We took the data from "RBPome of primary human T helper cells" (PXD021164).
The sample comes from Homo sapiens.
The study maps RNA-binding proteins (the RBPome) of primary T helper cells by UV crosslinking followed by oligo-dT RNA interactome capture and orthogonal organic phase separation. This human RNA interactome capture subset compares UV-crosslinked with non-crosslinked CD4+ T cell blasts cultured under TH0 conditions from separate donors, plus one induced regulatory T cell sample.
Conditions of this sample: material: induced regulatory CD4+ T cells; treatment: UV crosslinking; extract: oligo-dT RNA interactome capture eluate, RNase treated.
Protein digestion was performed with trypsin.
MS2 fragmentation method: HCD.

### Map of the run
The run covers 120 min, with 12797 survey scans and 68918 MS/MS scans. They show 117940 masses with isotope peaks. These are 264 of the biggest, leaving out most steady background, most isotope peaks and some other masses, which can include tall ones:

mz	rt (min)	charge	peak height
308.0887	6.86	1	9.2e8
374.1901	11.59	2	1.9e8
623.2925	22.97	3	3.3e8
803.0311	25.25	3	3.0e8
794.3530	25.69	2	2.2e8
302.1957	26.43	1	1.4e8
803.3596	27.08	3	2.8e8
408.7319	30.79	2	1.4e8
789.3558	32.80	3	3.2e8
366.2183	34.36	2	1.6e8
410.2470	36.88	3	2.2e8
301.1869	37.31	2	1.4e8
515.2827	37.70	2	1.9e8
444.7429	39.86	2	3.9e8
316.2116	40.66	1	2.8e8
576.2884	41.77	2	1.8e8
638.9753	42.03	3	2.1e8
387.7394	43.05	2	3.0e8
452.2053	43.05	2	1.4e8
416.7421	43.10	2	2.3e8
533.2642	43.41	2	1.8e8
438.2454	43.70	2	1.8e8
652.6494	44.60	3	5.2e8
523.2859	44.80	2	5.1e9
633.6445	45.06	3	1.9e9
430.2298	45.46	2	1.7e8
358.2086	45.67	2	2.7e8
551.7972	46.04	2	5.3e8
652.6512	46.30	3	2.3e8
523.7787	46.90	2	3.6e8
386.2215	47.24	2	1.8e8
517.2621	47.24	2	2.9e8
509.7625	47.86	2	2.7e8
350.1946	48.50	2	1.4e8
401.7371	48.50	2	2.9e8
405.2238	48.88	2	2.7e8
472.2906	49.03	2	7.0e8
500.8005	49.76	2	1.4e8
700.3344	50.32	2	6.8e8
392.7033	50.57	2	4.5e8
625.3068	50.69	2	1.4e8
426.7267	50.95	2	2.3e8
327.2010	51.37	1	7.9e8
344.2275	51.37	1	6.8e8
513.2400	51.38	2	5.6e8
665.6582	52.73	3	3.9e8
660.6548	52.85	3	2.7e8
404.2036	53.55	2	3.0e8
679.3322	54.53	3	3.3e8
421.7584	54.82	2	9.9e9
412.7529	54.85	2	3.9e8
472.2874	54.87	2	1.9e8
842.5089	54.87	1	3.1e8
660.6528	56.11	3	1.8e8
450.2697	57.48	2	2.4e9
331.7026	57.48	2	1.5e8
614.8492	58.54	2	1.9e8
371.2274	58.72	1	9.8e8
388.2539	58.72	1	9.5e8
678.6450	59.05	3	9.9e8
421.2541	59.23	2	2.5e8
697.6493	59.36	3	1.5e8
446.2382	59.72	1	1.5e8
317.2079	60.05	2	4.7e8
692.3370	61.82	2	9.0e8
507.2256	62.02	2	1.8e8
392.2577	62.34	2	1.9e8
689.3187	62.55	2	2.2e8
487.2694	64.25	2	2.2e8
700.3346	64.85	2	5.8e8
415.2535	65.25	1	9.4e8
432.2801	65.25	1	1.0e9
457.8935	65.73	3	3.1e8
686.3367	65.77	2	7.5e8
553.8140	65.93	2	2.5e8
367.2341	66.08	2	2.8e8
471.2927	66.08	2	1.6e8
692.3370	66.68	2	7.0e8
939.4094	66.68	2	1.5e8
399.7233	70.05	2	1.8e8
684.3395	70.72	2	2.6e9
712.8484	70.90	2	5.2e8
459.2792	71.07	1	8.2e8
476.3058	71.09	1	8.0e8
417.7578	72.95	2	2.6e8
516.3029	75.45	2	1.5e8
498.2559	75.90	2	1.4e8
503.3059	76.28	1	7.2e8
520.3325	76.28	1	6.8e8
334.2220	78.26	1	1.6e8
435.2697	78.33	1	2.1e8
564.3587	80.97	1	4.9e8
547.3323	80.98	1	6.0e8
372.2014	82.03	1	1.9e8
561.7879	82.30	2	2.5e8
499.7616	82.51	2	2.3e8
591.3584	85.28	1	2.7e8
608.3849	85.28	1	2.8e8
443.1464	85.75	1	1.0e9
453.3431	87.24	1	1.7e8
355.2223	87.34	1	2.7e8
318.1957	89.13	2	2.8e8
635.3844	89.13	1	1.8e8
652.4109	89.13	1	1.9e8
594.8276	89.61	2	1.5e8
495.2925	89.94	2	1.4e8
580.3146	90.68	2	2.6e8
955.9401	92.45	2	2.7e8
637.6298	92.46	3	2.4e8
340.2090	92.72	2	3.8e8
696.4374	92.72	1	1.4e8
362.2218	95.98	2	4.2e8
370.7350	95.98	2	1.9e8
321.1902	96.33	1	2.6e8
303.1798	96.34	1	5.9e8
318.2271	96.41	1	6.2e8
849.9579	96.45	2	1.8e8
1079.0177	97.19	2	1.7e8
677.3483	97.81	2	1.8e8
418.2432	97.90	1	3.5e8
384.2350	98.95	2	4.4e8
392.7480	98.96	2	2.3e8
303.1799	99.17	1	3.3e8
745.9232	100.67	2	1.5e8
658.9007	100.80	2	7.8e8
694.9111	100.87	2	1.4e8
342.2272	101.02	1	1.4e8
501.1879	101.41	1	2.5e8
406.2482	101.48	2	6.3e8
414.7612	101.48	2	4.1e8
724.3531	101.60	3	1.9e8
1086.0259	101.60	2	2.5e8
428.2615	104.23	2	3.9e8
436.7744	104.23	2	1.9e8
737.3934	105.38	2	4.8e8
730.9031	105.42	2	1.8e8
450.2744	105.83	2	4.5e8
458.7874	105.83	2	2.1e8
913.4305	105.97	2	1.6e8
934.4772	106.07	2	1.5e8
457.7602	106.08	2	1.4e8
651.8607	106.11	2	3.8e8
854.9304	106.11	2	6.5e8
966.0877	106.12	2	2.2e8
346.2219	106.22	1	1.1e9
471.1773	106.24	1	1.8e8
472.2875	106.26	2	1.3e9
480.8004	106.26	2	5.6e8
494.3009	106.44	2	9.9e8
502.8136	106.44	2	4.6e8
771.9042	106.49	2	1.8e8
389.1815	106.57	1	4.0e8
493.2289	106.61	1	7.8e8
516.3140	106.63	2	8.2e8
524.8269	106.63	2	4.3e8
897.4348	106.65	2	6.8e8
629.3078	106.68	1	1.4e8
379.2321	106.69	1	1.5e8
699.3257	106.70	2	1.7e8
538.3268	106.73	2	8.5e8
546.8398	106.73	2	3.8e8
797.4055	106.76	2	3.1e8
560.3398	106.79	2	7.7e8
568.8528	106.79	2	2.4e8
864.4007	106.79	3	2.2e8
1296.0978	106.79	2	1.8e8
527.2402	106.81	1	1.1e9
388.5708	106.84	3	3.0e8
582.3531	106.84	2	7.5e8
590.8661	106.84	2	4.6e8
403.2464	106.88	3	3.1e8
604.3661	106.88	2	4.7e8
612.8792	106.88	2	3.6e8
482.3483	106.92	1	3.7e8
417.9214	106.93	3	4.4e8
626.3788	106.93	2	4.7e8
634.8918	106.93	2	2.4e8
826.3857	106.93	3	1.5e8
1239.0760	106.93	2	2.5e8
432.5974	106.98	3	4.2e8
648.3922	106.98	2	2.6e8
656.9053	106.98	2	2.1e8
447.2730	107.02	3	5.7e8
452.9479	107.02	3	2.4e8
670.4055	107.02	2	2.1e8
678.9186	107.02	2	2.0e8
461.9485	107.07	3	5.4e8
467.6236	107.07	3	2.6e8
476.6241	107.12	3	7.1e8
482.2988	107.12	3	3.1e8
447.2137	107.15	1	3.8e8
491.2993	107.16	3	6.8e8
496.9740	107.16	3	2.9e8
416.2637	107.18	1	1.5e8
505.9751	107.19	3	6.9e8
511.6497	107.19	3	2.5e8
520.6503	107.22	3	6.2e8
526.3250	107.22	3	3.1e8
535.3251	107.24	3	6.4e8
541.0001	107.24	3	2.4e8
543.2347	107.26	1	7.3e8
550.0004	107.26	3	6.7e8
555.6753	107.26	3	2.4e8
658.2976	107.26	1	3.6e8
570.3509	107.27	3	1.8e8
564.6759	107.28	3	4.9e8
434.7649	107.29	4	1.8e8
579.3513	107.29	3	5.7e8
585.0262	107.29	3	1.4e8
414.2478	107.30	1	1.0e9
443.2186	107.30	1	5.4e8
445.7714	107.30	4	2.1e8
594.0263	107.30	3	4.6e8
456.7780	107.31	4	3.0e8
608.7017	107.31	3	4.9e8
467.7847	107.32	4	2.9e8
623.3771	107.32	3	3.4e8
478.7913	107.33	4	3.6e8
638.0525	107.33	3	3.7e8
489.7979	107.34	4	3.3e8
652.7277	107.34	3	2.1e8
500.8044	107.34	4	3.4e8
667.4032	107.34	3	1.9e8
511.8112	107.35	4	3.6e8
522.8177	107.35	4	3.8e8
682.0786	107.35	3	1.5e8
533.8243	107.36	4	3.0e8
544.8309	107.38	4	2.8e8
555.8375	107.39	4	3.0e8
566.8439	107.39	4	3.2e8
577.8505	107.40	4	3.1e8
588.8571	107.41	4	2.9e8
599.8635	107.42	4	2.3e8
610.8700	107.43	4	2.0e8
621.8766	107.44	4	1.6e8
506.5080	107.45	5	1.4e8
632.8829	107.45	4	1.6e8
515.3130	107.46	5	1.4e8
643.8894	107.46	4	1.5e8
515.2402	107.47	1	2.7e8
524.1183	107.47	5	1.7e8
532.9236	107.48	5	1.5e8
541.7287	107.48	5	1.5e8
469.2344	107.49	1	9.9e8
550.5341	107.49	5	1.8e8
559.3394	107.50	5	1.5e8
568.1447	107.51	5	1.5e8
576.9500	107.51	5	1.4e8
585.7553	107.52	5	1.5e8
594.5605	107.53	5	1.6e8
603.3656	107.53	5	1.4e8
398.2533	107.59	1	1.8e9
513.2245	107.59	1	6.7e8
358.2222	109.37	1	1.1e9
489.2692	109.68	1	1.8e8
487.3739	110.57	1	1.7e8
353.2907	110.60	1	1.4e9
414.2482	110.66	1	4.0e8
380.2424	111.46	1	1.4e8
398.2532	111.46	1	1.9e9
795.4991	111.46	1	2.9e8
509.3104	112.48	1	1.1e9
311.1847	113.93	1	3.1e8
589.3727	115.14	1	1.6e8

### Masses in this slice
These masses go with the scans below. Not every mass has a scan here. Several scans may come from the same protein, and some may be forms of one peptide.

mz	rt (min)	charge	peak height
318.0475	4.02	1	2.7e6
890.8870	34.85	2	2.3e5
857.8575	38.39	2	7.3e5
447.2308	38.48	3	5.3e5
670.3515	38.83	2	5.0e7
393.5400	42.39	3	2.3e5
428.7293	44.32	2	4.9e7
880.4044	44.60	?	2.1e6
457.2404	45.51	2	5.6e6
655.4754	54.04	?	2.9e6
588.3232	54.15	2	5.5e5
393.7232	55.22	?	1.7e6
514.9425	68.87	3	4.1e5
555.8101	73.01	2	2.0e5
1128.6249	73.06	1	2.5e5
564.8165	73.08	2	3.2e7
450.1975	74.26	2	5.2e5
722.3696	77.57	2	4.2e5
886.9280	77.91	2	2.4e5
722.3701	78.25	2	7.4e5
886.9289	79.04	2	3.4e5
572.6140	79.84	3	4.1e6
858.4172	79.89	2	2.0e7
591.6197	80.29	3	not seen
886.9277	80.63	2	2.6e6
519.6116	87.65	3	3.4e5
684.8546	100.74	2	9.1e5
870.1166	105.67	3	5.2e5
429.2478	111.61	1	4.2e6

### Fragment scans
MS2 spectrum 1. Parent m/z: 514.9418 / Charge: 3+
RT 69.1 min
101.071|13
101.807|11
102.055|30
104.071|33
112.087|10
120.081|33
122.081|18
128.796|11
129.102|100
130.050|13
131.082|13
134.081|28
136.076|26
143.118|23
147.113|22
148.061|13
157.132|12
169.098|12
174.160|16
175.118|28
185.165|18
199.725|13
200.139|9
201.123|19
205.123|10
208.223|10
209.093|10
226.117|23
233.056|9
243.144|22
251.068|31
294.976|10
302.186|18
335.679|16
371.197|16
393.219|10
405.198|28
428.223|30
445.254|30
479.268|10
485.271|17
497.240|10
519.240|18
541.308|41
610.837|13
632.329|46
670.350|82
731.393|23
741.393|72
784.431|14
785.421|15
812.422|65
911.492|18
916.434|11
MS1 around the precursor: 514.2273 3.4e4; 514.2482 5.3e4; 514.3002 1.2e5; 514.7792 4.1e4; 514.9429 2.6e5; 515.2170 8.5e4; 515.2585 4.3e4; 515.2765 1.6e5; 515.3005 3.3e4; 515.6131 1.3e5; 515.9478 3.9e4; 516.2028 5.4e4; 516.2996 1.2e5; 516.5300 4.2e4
Identified fragments:
102.055,immonium E
112.087,immonium R-NH3
130.050,y1-H2O+
148.061,y1+
335.679,b6++
371.197,b7++
405.198,y3+
428.223,b4+
485.271,int LNKE
519.240,y4+
541.308,b5+
632.329,y5+
670.350,b6+
731.393,y6+
741.393,b7+
784.431,a8+
812.422,b8+
911.492,b9+
Peptide call: REAALEAAVLNKEE (99%)
From: Constitutive coactivator of PPAR-gamma-like protein 1 (FAM120A, Q9NZB2)

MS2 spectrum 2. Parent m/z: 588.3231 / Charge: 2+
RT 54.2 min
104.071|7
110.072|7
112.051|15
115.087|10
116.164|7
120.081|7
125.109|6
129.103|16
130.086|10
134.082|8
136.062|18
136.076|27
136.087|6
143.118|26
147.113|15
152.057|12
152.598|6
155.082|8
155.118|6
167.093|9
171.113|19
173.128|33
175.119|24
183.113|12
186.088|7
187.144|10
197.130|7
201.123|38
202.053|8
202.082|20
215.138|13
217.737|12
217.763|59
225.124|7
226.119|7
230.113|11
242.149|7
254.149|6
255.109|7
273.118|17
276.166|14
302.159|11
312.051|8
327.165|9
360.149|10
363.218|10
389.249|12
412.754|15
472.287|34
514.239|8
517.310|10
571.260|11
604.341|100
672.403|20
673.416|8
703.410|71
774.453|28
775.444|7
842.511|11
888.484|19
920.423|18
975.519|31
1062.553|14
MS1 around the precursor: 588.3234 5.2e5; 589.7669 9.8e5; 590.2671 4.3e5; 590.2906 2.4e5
Identified fragments:
173.128,a2+
175.119,y1+
183.113,b2-H2O+
201.123,b2+
255.109,int SNA-H2O
273.118,int SNA
276.166,y2+
360.149,int SSNA
389.249,y3+
517.310,y4+
604.341,y5+
703.410,y6+
774.453,y7+
888.484,y8+
975.519,y9+
1062.553,y10+
Peptide call: LSSNAVSQITR (99%)
From: ATP-dependent RNA helicase DDX50 (DDX50, Q9BQ39)

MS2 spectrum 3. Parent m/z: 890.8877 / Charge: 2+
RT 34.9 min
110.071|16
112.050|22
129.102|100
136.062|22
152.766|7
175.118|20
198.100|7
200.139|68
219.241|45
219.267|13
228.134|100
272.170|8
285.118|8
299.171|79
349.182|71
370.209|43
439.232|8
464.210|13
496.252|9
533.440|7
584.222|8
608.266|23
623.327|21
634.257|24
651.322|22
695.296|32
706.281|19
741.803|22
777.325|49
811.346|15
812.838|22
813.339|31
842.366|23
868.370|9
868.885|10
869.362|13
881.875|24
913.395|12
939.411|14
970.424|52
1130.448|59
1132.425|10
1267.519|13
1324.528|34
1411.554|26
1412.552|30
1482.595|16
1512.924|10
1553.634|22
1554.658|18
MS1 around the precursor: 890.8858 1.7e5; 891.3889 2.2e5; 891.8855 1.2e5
Identified fragments:
110.071,immonium H
129.102,a1+
175.118,y1+
200.139,a2+
228.134,b2+
299.171,b3+
349.182,y3+
370.209,b4+
439.232,b5-H2O+
464.210,y4+
496.252,b6-H2O+
608.266,y6+
623.327,a7+
634.257,y12++
651.322,b7+
695.296,y7+
706.281,y14++
741.803,y15++
777.325,y16++
811.346,b8+
812.838,y17++
813.339,y17++ 13C
842.366,y8+
868.370,b9+
881.875,precursor-H2O++
913.395,y9+
939.411,b10+
970.424,y10+
1130.448,y11+
1267.519,y12+
1324.528,y13+
1411.554,y14+
1412.552,y14+ 13C
1482.595,y15+
1553.634,y16+
Peptide call: (cam)-VAAASGHC(cam)GAFSGSDSSR (85%)
From: Constitutive coactivator of PPAR-gamma-like protein 1 (FAM120A, Q9NZB2)

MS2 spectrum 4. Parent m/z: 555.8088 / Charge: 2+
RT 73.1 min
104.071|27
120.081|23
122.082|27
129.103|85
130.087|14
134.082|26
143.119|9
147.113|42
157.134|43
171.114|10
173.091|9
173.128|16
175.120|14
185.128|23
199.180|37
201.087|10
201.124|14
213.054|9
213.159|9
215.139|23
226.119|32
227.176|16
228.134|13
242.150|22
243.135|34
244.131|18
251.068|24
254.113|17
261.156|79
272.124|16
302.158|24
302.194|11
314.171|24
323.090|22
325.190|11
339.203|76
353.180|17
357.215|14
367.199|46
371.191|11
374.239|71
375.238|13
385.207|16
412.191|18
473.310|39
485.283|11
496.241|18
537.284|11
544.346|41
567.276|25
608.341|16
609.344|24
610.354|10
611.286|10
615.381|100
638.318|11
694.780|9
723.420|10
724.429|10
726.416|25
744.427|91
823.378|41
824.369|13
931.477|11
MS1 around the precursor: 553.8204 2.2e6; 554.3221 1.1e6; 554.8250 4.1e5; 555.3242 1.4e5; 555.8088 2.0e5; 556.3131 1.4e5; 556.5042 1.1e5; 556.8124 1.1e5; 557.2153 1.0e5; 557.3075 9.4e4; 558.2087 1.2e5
Identified fragments:
129.103,y1-H2O+
130.087,y1-NH3+
147.113,y1+
173.091,a2+
201.087,b2+
242.150,int AAV
244.131,a3+
254.113,b3-H2O+
261.156,y2+
272.124,b3+
353.180,int E(-h2o)AAV
357.215,y3-NH3+
367.199,b4-H2O+
374.239,y3+
385.207,b4+
473.310,y4+
496.241,b5+
544.346,y5+
567.276,b6+
615.381,y6+
638.318,b7+
726.416,y7+
Peptide call: EAALE(-h2o)AAVLNK (85%)
From: Constitutive coactivator of PPAR-gamma-like protein 1 (FAM120A, Q9NZB2)

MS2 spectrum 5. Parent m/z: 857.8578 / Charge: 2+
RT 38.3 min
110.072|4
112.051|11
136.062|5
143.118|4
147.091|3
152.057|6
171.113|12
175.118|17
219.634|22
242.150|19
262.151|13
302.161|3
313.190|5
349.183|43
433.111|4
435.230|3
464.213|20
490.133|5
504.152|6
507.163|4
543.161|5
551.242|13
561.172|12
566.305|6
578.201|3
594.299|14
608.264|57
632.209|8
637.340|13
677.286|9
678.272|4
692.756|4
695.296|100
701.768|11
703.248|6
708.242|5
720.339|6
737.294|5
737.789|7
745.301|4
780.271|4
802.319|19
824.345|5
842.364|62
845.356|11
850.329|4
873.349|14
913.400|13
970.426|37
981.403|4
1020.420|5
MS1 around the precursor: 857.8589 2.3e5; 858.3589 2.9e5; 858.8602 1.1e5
Against scan 3, the neutral mass is about 66.06 Da lighter. Recurring here: scan 3's y1+, y3+, y4+, y6+, y7+, y8+, y9+ and y10+. Moved by the same mass: that scan's b8+ to 745.301, b9+ to 802.319, b10+ to 873.349.
Identified fragments:
110.072,immonium H
143.118,a2+
171.113,b2+
175.118,y1+
242.150,b3+
262.151,y2+
313.190,b4+
349.183,y3+
433.111,int SGHC(triox)
464.213,y4+
551.242,y5+
566.305,a7+
594.299,b7+
608.264,y6+
677.286,y7-H2O+
678.272,y7-NH3+
692.756,y14-H2O++
695.296,y7+
701.768,y14++
737.294,y15++
737.789,y15++ 13C
745.301,b8+
802.319,b9+
824.345,y8-H2O+
842.364,y8+
845.356,a10+
873.349,b10+
913.400,y9+
970.426,y10+
1020.420,b11+
Peptide call: VAAASGHC(triox)GAFSGSDSSR (90%)
From: Constitutive coactivator of PPAR-gamma-like protein 1 (FAM120A, Q9NZB2)

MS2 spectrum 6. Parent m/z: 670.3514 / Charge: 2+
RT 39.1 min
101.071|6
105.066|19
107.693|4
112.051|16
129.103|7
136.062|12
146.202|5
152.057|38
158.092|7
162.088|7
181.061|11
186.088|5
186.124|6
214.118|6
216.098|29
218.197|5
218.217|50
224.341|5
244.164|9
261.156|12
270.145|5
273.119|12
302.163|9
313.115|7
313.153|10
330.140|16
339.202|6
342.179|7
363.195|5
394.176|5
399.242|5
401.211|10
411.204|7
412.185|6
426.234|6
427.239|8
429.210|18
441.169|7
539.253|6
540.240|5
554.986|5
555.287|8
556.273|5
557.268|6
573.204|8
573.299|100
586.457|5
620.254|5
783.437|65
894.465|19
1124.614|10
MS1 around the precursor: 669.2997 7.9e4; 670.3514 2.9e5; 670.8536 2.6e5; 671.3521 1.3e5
Identified fragments:
101.071,immonium Q
129.103,y1-H2O+
158.092,int QG-CO
186.088,int QG
186.124,y2-H2O+
214.118,int GGV
216.098,b2+
261.156,y3+
273.119,b3+
313.115,b4-NH3+
313.153,int PSQ
330.140,b4+
339.202,int QPI
342.179,int QGGV
401.211,a5+
412.185,b5-NH3+
426.234,int IPSQ
429.210,b5+
539.253,b6-H2O+
540.240,b6-NH3+
555.287,y6-H2O+
556.273,y6-NH3+
557.268,b6+
573.299,y6+
783.437,y8+
894.465,y9-NH3+
1124.614,y12+
Peptide call: SQGGVQPIPSQGGK (99%)
From: Constitutive coactivator of PPAR-gamma-like protein 1 (FAM120A, Q9NZB2)

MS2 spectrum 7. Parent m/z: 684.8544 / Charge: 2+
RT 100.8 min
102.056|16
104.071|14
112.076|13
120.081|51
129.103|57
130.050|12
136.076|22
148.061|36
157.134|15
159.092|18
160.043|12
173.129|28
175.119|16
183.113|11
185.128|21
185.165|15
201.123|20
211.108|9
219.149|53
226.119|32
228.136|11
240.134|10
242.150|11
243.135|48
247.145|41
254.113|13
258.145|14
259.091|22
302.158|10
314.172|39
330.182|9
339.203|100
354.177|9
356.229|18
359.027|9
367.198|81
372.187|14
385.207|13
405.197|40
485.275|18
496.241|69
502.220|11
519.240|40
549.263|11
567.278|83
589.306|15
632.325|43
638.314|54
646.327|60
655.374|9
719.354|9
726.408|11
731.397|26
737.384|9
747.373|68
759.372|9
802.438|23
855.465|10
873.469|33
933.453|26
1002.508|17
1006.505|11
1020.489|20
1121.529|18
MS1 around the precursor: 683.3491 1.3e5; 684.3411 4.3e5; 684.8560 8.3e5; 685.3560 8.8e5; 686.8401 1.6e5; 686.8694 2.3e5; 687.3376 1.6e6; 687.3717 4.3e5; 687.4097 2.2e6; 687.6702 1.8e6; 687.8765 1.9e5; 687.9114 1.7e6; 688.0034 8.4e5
Compared with scan 4, the neutral mass is about 258.09 Da heavier. Recurring here: scan 4's b5+, b6+ and b7+. Moved by the same mass: that scan's y1+ to 405.197 (y3+ here), y2+ to 519.240 (y4+ here), y3+ to 632.325 (y5+ here), y4+ to 731.397 (y6+ here), y5+ to 802.438 (y7+ here).
Identified fragments:
102.056,immonium E
130.050,y1-H2O+
148.061,y1+
226.119,a3+
242.150,int AAV
254.113,b3+
259.091,y2-H2O+
314.172,int ALE
339.203,a4+
354.177,int NKE-H2O
356.229,int LNK
367.198,b4+
372.187,int NKE
385.207,int AALE
405.197,y3+
485.275,int LNKE
496.241,b5+
502.220,y4-NH3+
519.240,y4+
549.263,b6-H2O+
567.278,b6+
632.325,y5+
638.314,b7+
731.397,y6+
737.384,b8+
802.438,y7+
855.465,y8-H2O+
873.469,y8+
1002.508,y9+
Peptide call: E(-h2o)AALEAAVLNKEE (75%); or EAALE(-h2o)AAVLNKEE (10%)
From: Constitutive coactivator of PPAR-gamma-like protein 1 (FAM120A, Q9NZB2)

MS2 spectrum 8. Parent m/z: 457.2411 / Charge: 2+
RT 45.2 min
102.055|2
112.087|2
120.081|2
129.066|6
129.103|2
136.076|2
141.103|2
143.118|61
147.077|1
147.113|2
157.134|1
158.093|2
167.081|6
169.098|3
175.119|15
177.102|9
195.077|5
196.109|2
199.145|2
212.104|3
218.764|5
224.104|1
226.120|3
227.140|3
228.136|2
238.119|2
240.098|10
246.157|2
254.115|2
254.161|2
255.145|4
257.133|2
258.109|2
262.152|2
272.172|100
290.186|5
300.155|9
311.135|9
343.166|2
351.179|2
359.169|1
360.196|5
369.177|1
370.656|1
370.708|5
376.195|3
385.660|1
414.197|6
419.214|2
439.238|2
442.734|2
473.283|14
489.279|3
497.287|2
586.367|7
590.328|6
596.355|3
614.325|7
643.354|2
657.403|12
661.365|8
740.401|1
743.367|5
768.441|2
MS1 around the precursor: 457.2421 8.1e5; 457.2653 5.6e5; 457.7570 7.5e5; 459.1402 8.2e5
Identified fragments:
102.055,immonium E
112.087,immonium R-NH3
143.118,a1+
158.093,y1-NH3+
175.119,y1+
228.136,int NL
254.161,y2-H2O+
255.145,y2-NH3+
272.172,y2+
300.155,b2+
414.197,b3+
614.325,y5+
743.367,y6+
Peptide call: (cam)-IENLDPR (90%)
From: Constitutive coactivator of PPAR-gamma-like protein 1 (FAM120A, Q9NZB2)

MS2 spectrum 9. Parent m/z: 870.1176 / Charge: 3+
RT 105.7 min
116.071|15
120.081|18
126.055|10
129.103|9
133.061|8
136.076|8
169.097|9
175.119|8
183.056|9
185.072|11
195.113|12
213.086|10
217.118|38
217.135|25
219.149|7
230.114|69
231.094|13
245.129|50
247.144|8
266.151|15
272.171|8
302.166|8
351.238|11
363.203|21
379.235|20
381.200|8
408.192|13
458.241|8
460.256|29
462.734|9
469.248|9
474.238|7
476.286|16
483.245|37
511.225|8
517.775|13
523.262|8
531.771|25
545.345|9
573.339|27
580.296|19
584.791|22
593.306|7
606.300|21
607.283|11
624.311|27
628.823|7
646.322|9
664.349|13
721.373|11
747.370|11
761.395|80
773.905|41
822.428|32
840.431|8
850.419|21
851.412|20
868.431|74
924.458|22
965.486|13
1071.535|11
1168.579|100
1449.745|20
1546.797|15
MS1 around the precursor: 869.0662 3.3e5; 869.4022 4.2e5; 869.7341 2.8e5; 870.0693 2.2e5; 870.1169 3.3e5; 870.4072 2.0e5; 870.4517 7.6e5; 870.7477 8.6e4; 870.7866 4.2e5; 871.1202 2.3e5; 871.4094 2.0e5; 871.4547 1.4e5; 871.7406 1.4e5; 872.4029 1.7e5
Identified fragments:
120.081,immonium F
136.076,immonium Y
169.097,int PA
175.119,y1+
195.113,int PP
230.114,int ASA
245.129,y4-NH3++
266.151,int PPA
272.171,y2+
363.203,int PPPA
379.235,int PPAL
381.200,y7++
408.192,int PFY
460.256,int PPPPA
462.734,y8++
474.238,b8-H2O++
476.286,int PPPAL
483.245,b8++
511.225,b4+
523.262,b9-NH3++
531.771,b9++
573.339,int PPPPAL
580.296,b10++
584.791,y10++
593.306,y5+
606.300,b5-H2O+
607.283,b5-NH3+
624.311,b5+
628.823,b11++
646.322,y6-H2O+
664.349,y6+
761.395,y7+
773.905,y14++
822.428,y15++
840.431,a7+
850.419,b7-H2O+
851.412,b7-NH3+
868.431,b7+
924.458,y8+
965.486,b8+
1071.535,y9+
1168.579,y10+
1449.745,y13+
1546.797,y14+
Peptide call: QSH(cam)TLPFPPPPALPFYPASAYPR (45%); or (cam)-QSHTLPFPPPPALPFYPASAYPR (25%)
From: Constitutive coactivator of PPAR-gamma-like protein 1 (FAM120A, Q9NZB2), if the peptide is right

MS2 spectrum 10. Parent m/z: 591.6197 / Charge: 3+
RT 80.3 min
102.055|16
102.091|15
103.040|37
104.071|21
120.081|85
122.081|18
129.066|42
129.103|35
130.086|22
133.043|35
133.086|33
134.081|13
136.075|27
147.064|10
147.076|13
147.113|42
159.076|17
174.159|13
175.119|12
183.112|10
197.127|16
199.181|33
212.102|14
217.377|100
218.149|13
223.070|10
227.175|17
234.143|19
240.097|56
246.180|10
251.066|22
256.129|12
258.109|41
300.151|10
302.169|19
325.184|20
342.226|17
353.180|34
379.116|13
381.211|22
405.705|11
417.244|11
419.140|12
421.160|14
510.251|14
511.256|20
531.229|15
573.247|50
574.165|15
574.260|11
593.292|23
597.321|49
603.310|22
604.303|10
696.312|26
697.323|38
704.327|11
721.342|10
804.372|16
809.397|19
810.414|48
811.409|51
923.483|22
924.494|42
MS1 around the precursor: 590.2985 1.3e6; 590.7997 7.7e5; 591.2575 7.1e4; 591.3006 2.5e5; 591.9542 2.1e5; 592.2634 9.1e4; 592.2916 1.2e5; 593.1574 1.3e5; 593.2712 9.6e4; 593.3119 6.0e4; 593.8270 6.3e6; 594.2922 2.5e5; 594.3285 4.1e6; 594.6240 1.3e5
Identified fragments:
129.103,y1-H2O+
130.086,y1-NH3+
133.043,immonium C(cam)
147.113,y1+
159.076,b1+
218.149,y2+
256.129,b2+
417.244,y4+
597.321,b5+
603.310,y6+
Peptide call: (cam)-TPLIDLC(cam)DGQADQAAK (40%)
From: Constitutive coactivator of PPAR-gamma-like protein 1 (FAM120A, Q9NZB2), if the peptide is right

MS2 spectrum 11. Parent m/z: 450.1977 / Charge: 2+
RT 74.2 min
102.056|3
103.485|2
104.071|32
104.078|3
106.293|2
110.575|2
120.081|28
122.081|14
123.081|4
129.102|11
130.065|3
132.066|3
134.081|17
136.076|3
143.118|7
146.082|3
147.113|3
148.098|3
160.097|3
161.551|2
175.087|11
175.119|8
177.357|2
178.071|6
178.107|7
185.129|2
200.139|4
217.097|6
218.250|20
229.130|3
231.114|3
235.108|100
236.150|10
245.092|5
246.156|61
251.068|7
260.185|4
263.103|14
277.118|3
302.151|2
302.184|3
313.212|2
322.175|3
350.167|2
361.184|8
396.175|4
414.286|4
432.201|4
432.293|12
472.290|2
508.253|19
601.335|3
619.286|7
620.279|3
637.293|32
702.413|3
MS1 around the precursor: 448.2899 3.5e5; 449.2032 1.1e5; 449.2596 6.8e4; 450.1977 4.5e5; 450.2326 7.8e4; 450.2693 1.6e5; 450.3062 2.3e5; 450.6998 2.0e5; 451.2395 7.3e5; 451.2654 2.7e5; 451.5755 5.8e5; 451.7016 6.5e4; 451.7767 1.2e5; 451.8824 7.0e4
Identified fragments:
102.056,immonium E
120.081,immonium F
175.119,y1+
229.130,y2-NH3+
235.108,a2+
245.092,b2-H2O+
246.156,y2+
263.103,b2+
277.118,int FE
361.184,y3+
508.253,y4+
619.286,y5-H2O+
637.293,y5+
Peptide call: DFEFDAR (99%)
From: Zinc finger CCCH domain-containing protein 10 (ZC3H10, Q96K80)

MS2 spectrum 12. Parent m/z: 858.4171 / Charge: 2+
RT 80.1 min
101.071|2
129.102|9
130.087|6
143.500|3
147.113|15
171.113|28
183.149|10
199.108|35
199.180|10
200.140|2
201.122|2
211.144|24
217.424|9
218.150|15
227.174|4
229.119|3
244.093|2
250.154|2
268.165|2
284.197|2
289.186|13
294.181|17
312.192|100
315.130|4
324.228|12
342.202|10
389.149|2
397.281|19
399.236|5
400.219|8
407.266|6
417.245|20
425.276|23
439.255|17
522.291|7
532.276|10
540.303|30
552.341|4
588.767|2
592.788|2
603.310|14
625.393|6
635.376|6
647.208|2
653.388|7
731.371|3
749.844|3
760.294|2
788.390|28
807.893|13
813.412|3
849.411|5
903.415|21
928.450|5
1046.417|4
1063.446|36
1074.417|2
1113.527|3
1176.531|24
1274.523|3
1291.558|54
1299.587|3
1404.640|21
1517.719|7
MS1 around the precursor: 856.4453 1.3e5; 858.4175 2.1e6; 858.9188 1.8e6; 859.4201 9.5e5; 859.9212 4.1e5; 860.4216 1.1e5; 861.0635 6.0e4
Identified fragments:
101.071,immonium Q
129.102,y1-H2O+
130.087,y1-NH3+
147.113,y1+
171.113,a2+
183.149,int PL-CO
199.108,b2+
199.180,int LI-CO
200.140,y2-H2O+
201.122,y2-NH3+
211.144,int PL
218.150,y2+
227.174,int LI
229.119,int ID
244.093,int DQ
284.197,a3+
289.186,y3+
294.181,b3-H2O+
312.192,b3+
315.130,int QAD
324.228,int PLI
342.202,int LID
389.149,int DLC(cam)
397.281,a4+
399.236,y4-H2O+
400.219,y4-NH3+
407.266,b4-H2O+
417.245,y4+
425.276,b4+
439.255,int PLID
522.291,b5-H2O+
532.276,y5+
540.303,b5+
552.341,int PLIDL
588.767,y11++
603.310,y6+
625.393,a6+
635.376,b6-H2O+
653.388,b6+
731.371,y7+
788.390,y8+
807.893,y15++
813.412,b7+
849.411,precursor-H2O++
903.415,y9+
928.450,b8+
1046.417,y10-NH3+
1063.446,y10+
1113.527,b10+
1176.531,y11+
1274.523,y12-NH3+
1291.558,y12+
1299.587,b12+
1404.640,y13+
1517.719,y14+
Peptide call: TPLIDLC(cam)DGQADQAAK (99%)
From: Constitutive coactivator of PPAR-gamma-like protein 1 (FAM120A, Q9NZB2)

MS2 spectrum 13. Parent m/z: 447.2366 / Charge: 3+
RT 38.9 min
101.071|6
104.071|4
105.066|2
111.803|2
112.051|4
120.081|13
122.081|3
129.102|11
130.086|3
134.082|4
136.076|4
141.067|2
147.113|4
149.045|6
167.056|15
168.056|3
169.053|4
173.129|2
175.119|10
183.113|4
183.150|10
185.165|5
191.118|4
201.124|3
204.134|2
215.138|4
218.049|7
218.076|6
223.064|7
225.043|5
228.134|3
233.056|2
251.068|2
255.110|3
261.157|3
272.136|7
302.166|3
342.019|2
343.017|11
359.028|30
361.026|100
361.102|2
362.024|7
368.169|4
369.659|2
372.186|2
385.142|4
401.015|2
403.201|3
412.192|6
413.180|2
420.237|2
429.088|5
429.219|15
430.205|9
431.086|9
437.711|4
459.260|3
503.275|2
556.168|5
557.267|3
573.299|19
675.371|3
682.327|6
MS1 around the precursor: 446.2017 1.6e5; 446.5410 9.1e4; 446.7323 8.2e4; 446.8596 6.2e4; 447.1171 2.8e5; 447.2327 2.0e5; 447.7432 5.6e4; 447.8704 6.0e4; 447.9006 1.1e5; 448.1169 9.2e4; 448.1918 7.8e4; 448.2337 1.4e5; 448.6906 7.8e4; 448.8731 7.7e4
The same neutral mass as scan 6, at another charge and at about the same time. Shared peaks include scan 6's b6+, y3+ and y6+.
Identified fragments:
101.071,immonium Q
129.102,y1-H2O+
130.086,y1-NH3+
147.113,y1+
204.134,y2+
255.110,b3-H2O+
261.157,y3+
372.186,y4-NH3+
557.267,b6+
573.299,y6+
Peptide call: SQGGVQPIPSQGGK (90%)
From: Constitutive coactivator of PPAR-gamma-like protein 1 (FAM120A, Q9NZB2)

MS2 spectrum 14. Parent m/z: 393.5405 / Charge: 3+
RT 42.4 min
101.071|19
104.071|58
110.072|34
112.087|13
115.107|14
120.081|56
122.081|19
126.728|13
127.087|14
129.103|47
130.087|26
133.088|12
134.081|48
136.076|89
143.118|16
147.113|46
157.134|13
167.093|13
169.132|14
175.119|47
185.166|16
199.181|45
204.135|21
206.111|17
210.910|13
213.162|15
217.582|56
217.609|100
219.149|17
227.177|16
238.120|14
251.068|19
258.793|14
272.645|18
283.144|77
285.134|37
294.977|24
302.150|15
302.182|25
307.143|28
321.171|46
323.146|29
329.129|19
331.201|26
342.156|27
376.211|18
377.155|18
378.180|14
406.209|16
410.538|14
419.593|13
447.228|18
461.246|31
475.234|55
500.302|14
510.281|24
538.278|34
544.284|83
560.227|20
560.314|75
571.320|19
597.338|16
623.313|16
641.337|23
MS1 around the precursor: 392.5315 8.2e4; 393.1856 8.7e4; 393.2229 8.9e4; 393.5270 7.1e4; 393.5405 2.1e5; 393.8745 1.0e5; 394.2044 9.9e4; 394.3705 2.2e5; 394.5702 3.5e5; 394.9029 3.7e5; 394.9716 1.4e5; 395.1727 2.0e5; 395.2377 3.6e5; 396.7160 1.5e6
Identified fragments:
101.071,immonium Q
110.072,immonium H
112.087,immonium R-NH3
120.081,immonium F
175.119,y1+
272.645,y5++
285.134,b2+
302.150,int FGP
321.171,y6++
342.156,b3+
447.228,y4+
510.281,a5+
538.278,b5+
544.284,y5+
641.337,y6+
Peptide call: HFGPVPPSQGR (99%)
From: Constitutive coactivator of PPAR-gamma-like protein 1 (FAM120A, Q9NZB2)

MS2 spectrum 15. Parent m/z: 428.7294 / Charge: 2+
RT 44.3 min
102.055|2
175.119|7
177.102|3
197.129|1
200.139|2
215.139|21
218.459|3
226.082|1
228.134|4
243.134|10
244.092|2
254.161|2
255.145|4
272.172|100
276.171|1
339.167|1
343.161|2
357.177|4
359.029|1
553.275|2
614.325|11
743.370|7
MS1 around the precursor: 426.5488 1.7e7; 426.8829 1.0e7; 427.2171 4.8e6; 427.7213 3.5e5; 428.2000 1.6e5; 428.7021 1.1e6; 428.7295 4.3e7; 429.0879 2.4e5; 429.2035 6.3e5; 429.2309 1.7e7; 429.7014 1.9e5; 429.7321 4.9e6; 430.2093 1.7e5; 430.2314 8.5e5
Against scan 8, this peptide measures about 57.02 Da lighter. Shared peaks include that scan's y1+, y2+, y5+ and y6+. Shifted by that mass: scan 8's b2+ to 243.134, b3+ to 357.177.
Identified fragments:
102.055,immonium E
175.119,y1+
200.139,int NL-CO
215.139,a2+
226.082,int EN-H2O
228.134,int NL
243.134,b2+
244.092,int EN
254.161,y2-H2O+
255.145,y2-NH3+
272.172,y2+
339.167,b3-H2O+
343.161,int NLD
357.177,b3+
614.325,y5+
743.370,y6+
Peptide call: IENLDPR (99%)
From: Constitutive coactivator of PPAR-gamma-like protein 1 (FAM120A, Q9NZB2)

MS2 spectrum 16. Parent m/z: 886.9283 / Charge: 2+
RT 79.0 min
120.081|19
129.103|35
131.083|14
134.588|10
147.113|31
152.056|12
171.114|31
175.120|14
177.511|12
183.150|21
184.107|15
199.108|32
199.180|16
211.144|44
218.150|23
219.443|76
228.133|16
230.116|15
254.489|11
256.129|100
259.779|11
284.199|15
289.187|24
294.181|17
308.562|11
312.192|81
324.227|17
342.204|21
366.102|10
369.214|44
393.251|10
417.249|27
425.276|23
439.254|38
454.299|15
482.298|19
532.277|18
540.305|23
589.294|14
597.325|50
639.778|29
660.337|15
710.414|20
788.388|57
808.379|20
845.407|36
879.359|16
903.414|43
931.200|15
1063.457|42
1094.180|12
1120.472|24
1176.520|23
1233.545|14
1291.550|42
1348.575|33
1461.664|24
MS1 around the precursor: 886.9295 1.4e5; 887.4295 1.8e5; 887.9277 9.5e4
Against scan 12, this peptide measures about 57.02 Da heavier. The peaks in common include scan 12's y2+, y3+, y4+, y5+, y8+, y9+, y10+ and y11+. Moved by the same mass: scan 12's b5+ to 597.325, b6+ to 710.414, y12+ to 1348.575, y13+ to 1461.664.
Identified fragments:
129.103,y1-H2O+
147.113,y1+
171.114,a2+
183.150,int PL-CO
199.108,b2+
211.144,int PL
218.150,y2+
284.199,a3+
289.187,y3+
294.181,b3-H2O+
312.192,b3+
324.227,int PLI
417.249,y4+
425.276,b4+
532.277,y5+
597.325,b5+
710.414,b6+
788.388,y8+
903.414,y9+
1063.457,y10+
1176.520,y11+
1348.575,y12+
1461.664,y13+
Peptide call: TPLID(cam)LC(cam)DGQADQAAK (60%); or (cam)-TPLIDLC(cam)DGQADQAAK (5%)
From: Constitutive coactivator of PPAR-gamma-like protein 1 (FAM120A, Q9NZB2), if the peptide is right

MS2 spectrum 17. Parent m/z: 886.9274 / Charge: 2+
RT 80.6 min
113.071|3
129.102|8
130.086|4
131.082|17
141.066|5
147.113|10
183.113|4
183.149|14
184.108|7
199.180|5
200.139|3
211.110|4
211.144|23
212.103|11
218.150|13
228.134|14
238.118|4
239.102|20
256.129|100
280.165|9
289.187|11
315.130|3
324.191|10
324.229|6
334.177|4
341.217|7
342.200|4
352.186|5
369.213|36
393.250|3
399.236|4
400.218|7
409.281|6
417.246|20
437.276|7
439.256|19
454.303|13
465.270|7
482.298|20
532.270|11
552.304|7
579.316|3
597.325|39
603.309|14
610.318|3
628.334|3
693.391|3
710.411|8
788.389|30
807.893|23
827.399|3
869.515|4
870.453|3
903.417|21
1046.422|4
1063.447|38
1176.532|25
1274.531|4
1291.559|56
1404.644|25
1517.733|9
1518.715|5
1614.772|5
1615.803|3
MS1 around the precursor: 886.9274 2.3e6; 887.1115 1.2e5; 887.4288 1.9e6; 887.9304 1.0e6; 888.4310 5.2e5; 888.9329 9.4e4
Relative to scan 12, the neutral mass is about 57.02 Da heavier. The peaks in common include that scan's y8+, y9+, y10+, y11+, y12+, y13+, y14+ and y15++. Shifted by that mass: scan 12's b2+ to 256.129, b3+ to 369.213, b4+ to 482.298, b5+ to 597.325, b6+ to 710.411.
Identified fragments:
129.102,y1-H2O+
130.086,y1-NH3+
131.082,a1+
147.113,y1+
183.149,int PL-CO
200.139,y2-H2O+
211.144,int PL
218.150,y2+
228.134,a2+
238.118,b2-H2O+
256.129,b2+
289.187,y3+
315.130,int QAD
324.229,int PLI
341.217,a3+
342.200,int LID
369.213,b3+
399.236,y4-H2O+
400.218,y4-NH3+
417.246,y4+
439.256,int PLID
454.303,a4+
482.298,b4+
532.270,y5+
579.316,b5-H2O+
597.325,b5+
603.309,y6+
710.411,b6+
788.389,y8+
807.893,y15++
903.417,y9+
1046.422,y10-NH3+
1063.447,y10+
1176.532,y11+
1274.531,y12-NH3+
1291.559,y12+
1404.644,y13+
1517.733,y14+
1614.772,y15+
Peptide call: (cam)-TPLIDLC(cam)DGQADQAAK (70%)
From: Constitutive coactivator of PPAR-gamma-like protein 1 (FAM120A, Q9NZB2), if the peptide is right

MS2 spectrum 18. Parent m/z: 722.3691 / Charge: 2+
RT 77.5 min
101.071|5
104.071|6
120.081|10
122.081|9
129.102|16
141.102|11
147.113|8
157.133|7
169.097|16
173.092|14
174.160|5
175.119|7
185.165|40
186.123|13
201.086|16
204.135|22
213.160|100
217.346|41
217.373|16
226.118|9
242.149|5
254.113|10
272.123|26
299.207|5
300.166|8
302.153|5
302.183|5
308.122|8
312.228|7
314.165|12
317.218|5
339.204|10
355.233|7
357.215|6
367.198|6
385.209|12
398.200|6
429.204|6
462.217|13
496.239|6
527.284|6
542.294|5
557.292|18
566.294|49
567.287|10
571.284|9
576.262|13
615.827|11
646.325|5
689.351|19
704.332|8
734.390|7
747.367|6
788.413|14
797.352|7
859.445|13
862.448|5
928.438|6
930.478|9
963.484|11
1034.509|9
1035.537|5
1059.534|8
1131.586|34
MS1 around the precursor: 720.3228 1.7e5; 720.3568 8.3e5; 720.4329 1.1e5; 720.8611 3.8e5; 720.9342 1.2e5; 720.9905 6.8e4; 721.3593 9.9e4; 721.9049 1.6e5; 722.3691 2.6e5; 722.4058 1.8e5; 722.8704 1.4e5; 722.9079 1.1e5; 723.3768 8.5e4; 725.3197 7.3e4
Compared with scan 4, this peptide measures about 333.12 Da heavier. Recurring here: scan 4's b2+, b3+ and b4+. Moved by the same mass: scan 4's y7+ to 1059.534 (y9+ here).
Identified fragments:
173.092,a2+
201.086,b2+
242.149,int AAV
254.113,b3-H2O+
272.123,b3+
355.233,int AAVL
357.215,a4+
367.198,b4-H2O+
385.209,b4+
462.217,y3+
496.239,b5-H2O+
542.294,int LNKE(cam)
567.287,b6-H2O+
576.262,y4+
689.351,y5+
788.413,y6+
859.445,y7+
930.478,y8+
1059.534,y9+
Peptide call: EAALEAAVLNKE(cam)E (50%); or EAALEAAVLNKEE(cam) (20%); or EAALEAAVLNK(cam)EE (5%)
From: Constitutive coactivator of PPAR-gamma-like protein 1 (FAM120A, Q9NZB2), if the peptide is right

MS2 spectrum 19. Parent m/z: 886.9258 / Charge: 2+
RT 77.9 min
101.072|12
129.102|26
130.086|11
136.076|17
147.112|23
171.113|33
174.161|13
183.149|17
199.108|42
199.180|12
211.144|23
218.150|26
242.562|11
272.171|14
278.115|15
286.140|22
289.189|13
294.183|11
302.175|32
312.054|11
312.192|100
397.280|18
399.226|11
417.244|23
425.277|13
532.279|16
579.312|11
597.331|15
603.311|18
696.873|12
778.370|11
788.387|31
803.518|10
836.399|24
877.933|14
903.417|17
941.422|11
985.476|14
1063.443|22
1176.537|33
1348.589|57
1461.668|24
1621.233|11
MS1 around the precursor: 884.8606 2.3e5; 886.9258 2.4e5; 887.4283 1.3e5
Relative to scan 12, this peptide measures about 57.02 Da heavier. Shared peaks include scan 12's y3+, y4+, y5+, y6+, y8+, y9+, y10+ and y11+. Shifted by that mass, divided by the ion's charge: that scan's b5+ to 597.331, b8+ to 985.476, y12+ to 1348.589, y13+ to 1461.668, y15++ to 836.399.
Identified fragments:
101.072,immonium Q
129.102,y1-H2O+
130.086,y1-NH3+
147.112,y1+
171.113,a2+
183.149,int PL-CO
199.108,b2+
211.144,int PL
218.150,y2+
286.140,int ID(cam)
289.189,y3+
294.183,b3-H2O+
312.192,b3+
397.280,a4+
399.226,int LID(cam)
417.244,y4+
425.277,b4+
532.279,y5+
579.312,b5-H2O+
597.331,b5+
603.311,y6+
788.387,y8+
836.399,y15++
877.933,precursor-H2O++
903.417,y9+
985.476,b8+
1063.443,y10+
1176.537,y11+
1348.589,y12+
1461.668,y13+
Peptide call: TPLID(cam)LC(cam)DGQADQAAK (90%)
From: Constitutive coactivator of PPAR-gamma-like protein 1 (FAM120A, Q9NZB2)

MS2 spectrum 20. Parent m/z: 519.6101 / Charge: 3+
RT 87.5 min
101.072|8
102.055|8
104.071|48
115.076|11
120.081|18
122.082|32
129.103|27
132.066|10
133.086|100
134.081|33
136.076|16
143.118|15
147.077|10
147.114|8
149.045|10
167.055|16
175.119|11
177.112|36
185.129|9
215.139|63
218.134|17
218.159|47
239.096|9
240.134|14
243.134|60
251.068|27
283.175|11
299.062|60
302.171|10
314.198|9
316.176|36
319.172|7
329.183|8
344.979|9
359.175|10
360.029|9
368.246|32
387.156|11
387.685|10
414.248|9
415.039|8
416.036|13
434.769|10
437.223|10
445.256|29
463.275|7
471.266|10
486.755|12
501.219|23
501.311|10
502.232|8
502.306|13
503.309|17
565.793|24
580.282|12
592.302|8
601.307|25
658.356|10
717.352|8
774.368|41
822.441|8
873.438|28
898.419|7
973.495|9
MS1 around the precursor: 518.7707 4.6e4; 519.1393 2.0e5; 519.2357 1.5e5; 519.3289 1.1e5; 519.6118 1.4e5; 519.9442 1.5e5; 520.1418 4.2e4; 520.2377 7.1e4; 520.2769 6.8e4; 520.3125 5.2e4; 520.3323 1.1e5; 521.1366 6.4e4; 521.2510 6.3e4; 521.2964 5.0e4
Identified fragments:
102.055,immonium E
175.119,y1+
215.139,a2+
243.134,b2+
319.172,y3+
329.183,int AGTV
359.175,y6++
387.685,y7++
437.223,y8++
486.755,y9++
565.793,y11++
580.282,y5+
592.302,y12-H2O++
601.307,y12++
717.352,y6+
774.368,y7+
873.438,y8+
Peptide call: LEIAGTVVGHW(kyn)AGSR (85%)
From: Constitutive coactivator of PPAR-gamma-like protein 1 (FAM120A, Q9NZB2)

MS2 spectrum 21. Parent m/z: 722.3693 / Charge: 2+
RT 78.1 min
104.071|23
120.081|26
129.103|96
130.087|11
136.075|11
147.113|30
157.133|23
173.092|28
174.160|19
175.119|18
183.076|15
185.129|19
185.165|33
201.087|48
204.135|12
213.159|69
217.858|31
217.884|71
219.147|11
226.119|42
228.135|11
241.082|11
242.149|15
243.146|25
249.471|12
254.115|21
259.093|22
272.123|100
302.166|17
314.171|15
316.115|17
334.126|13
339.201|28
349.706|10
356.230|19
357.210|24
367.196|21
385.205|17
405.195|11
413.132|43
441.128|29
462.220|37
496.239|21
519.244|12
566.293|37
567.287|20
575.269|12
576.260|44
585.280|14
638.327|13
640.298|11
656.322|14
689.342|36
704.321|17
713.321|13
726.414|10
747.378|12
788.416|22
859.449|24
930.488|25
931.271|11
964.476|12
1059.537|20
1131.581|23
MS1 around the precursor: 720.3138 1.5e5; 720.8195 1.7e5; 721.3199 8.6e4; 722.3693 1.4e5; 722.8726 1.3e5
Compared with scan 4, this peptide measures about 333.12 Da heavier. Shared peaks include that scan's b2+, b3+ and b4+. Shifted by that mass: that scan's y7+ to 1059.537 (y9+ here).
Identified fragments:
173.092,a2+
183.076,b2-H2O+
201.087,b2+
242.149,int AAV
254.115,b3-H2O+
272.123,b3+
314.171,int ALE
316.115,y2-H2O+
334.126,y2+
356.230,int LNK
357.210,a4+
367.196,b4-H2O+
385.205,b4+
462.220,y3+
496.239,b5-H2O+
567.287,b6-H2O+
576.260,y4+
585.280,b6+
656.322,b7+
689.342,y5+
788.416,y6+
859.449,y7+
930.488,y8+
1059.537,y9+
Peptide call: EAALEAAVLNKE(cam)E (50%); or EAALEAAVLNKEE(cam) (20%)
From: Constitutive coactivator of PPAR-gamma-like protein 1 (FAM120A, Q9NZB2), if the peptide is right

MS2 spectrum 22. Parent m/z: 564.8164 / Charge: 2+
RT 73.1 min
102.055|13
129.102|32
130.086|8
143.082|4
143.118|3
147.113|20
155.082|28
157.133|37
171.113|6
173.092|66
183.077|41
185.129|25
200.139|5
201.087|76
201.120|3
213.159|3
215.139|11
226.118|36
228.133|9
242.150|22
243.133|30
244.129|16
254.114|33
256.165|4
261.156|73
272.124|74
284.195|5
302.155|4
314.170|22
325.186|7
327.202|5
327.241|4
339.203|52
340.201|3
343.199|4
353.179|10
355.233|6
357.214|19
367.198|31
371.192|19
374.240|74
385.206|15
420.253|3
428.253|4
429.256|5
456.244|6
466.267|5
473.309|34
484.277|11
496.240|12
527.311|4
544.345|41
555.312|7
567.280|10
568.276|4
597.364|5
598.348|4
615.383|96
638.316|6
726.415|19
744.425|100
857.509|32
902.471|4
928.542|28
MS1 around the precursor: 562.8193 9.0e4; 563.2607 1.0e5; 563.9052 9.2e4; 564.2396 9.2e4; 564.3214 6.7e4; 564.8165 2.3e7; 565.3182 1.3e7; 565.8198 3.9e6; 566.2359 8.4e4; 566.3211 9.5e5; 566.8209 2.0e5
Compared with scan 4, this peptide measures about 18.02 Da heavier. The peaks in common include that scan's b3+, b4+, y1+, y2+, y3+, y4+, y5+ and y6+. Shifted by that mass: scan 4's y7+ to 744.425.
Identified fragments:
102.055,a1+
129.102,y1-H2O+
130.086,y1-NH3+
143.082,int AA
143.118,int AV-CO
147.113,y1+
157.133,int AL-CO
171.113,int AV
173.092,a2+
183.077,b2-H2O+
185.129,int AL
200.139,int LN-CO
201.087,b2+
213.159,int VL
215.139,int LE-CO
228.133,int LN
242.150,int AAV
243.133,int LE
244.129,a3+
254.114,b3-H2O+
256.165,int AAL
261.156,y2+
272.124,b3+
284.195,int AVL
314.170,int ALE
327.202,int VLN
355.233,int AAVL
357.214,y3-NH3+
367.198,b4-H2O+
371.192,int EAAV
374.240,y3+
385.206,b4+
420.253,y8-H2O++
429.256,y8++
473.309,y4+
496.240,b5-H2O+
544.345,y5+
567.280,b6-H2O+
615.383,y6+
638.316,b7-H2O+
726.415,y7-H2O+
744.425,y7+
857.509,y8+
928.542,y9+
Peptide call: EAALEAAVLNK (99%)
From: Constitutive coactivator of PPAR-gamma-like protein 1 (FAM120A, Q9NZB2)

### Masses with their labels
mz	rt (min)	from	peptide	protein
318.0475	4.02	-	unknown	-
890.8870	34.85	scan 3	(cam)-VAAASGHC(cam)GAFSGSDSSR	FAM120A
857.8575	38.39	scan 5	VAAASGHC(triox)GAFSGSDSSR	FAM120A
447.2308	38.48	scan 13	SQGGVQPIPSQGGK	FAM120A
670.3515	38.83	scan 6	SQGGVQPIPSQGGK	FAM120A
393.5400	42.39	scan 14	HFGPVPPSQGR	FAM120A
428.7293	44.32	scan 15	IENLDPR	FAM120A
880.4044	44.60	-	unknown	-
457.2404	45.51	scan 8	(cam)-IENLDPR	FAM120A
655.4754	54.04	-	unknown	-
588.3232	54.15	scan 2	LSSNAVSQITR	DDX50
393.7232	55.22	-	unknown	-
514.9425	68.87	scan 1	REAALEAAVLNKEE	FAM120A
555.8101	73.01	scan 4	EAALE(-h2o)AAVLNK	FAM120A
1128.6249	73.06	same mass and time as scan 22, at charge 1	EAALEAAVLNK	FAM120A
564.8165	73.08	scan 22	EAALEAAVLNK	FAM120A
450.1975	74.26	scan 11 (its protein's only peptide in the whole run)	DFEFDAR	ZC3H10 (rests on one peptide)
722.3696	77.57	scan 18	EAALEAAVLNKE(cam)E (uncertain)	FAM120A, if the peptide is right
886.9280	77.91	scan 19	TPLID(cam)LC(cam)DGQADQAAK	FAM120A
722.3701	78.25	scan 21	EAALEAAVLNKE(cam)E (uncertain)	FAM120A, if the peptide is right
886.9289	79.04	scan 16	TPLID(cam)LC(cam)DGQADQAAK (uncertain)	FAM120A, if the peptide is right
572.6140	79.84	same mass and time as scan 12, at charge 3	TPLIDLC(cam)DGQADQAAK	FAM120A
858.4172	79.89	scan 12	TPLIDLC(cam)DGQADQAAK	FAM120A
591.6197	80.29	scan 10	(cam)-TPLIDLC(cam)DGQADQAAK (only a guess)	FAM120A, if the peptide is right
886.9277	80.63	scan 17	(cam)-TPLIDLC(cam)DGQADQAAK (uncertain)	FAM120A, if the peptide is right
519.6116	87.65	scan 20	LEIAGTVVGHW(kyn)AGSR	FAM120A
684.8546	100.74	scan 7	E(-h2o)AALEAAVLNKEE (site uncertain)	FAM120A
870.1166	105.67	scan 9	QSH(cam)TLPFPPPPALPFYPASAYPR (only a guess)	FAM120A, if the peptide is right
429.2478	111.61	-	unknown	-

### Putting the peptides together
- Scans 1, 3, 4, 5, 6, 7, 8, 12, 13, 14, 15, 19, 20 and 22: 9 peptides of Constitutive coactivator of PPAR-gamma-like protein 1 (FAM120A, Q9NZB2). These scans cover residues 759-765, 819-834, 874-884, 912-929, 933-961 and 1105-1118 of its 1118 residues. Scans 9, 10, 16, 17, 18 and 21 may belong here too.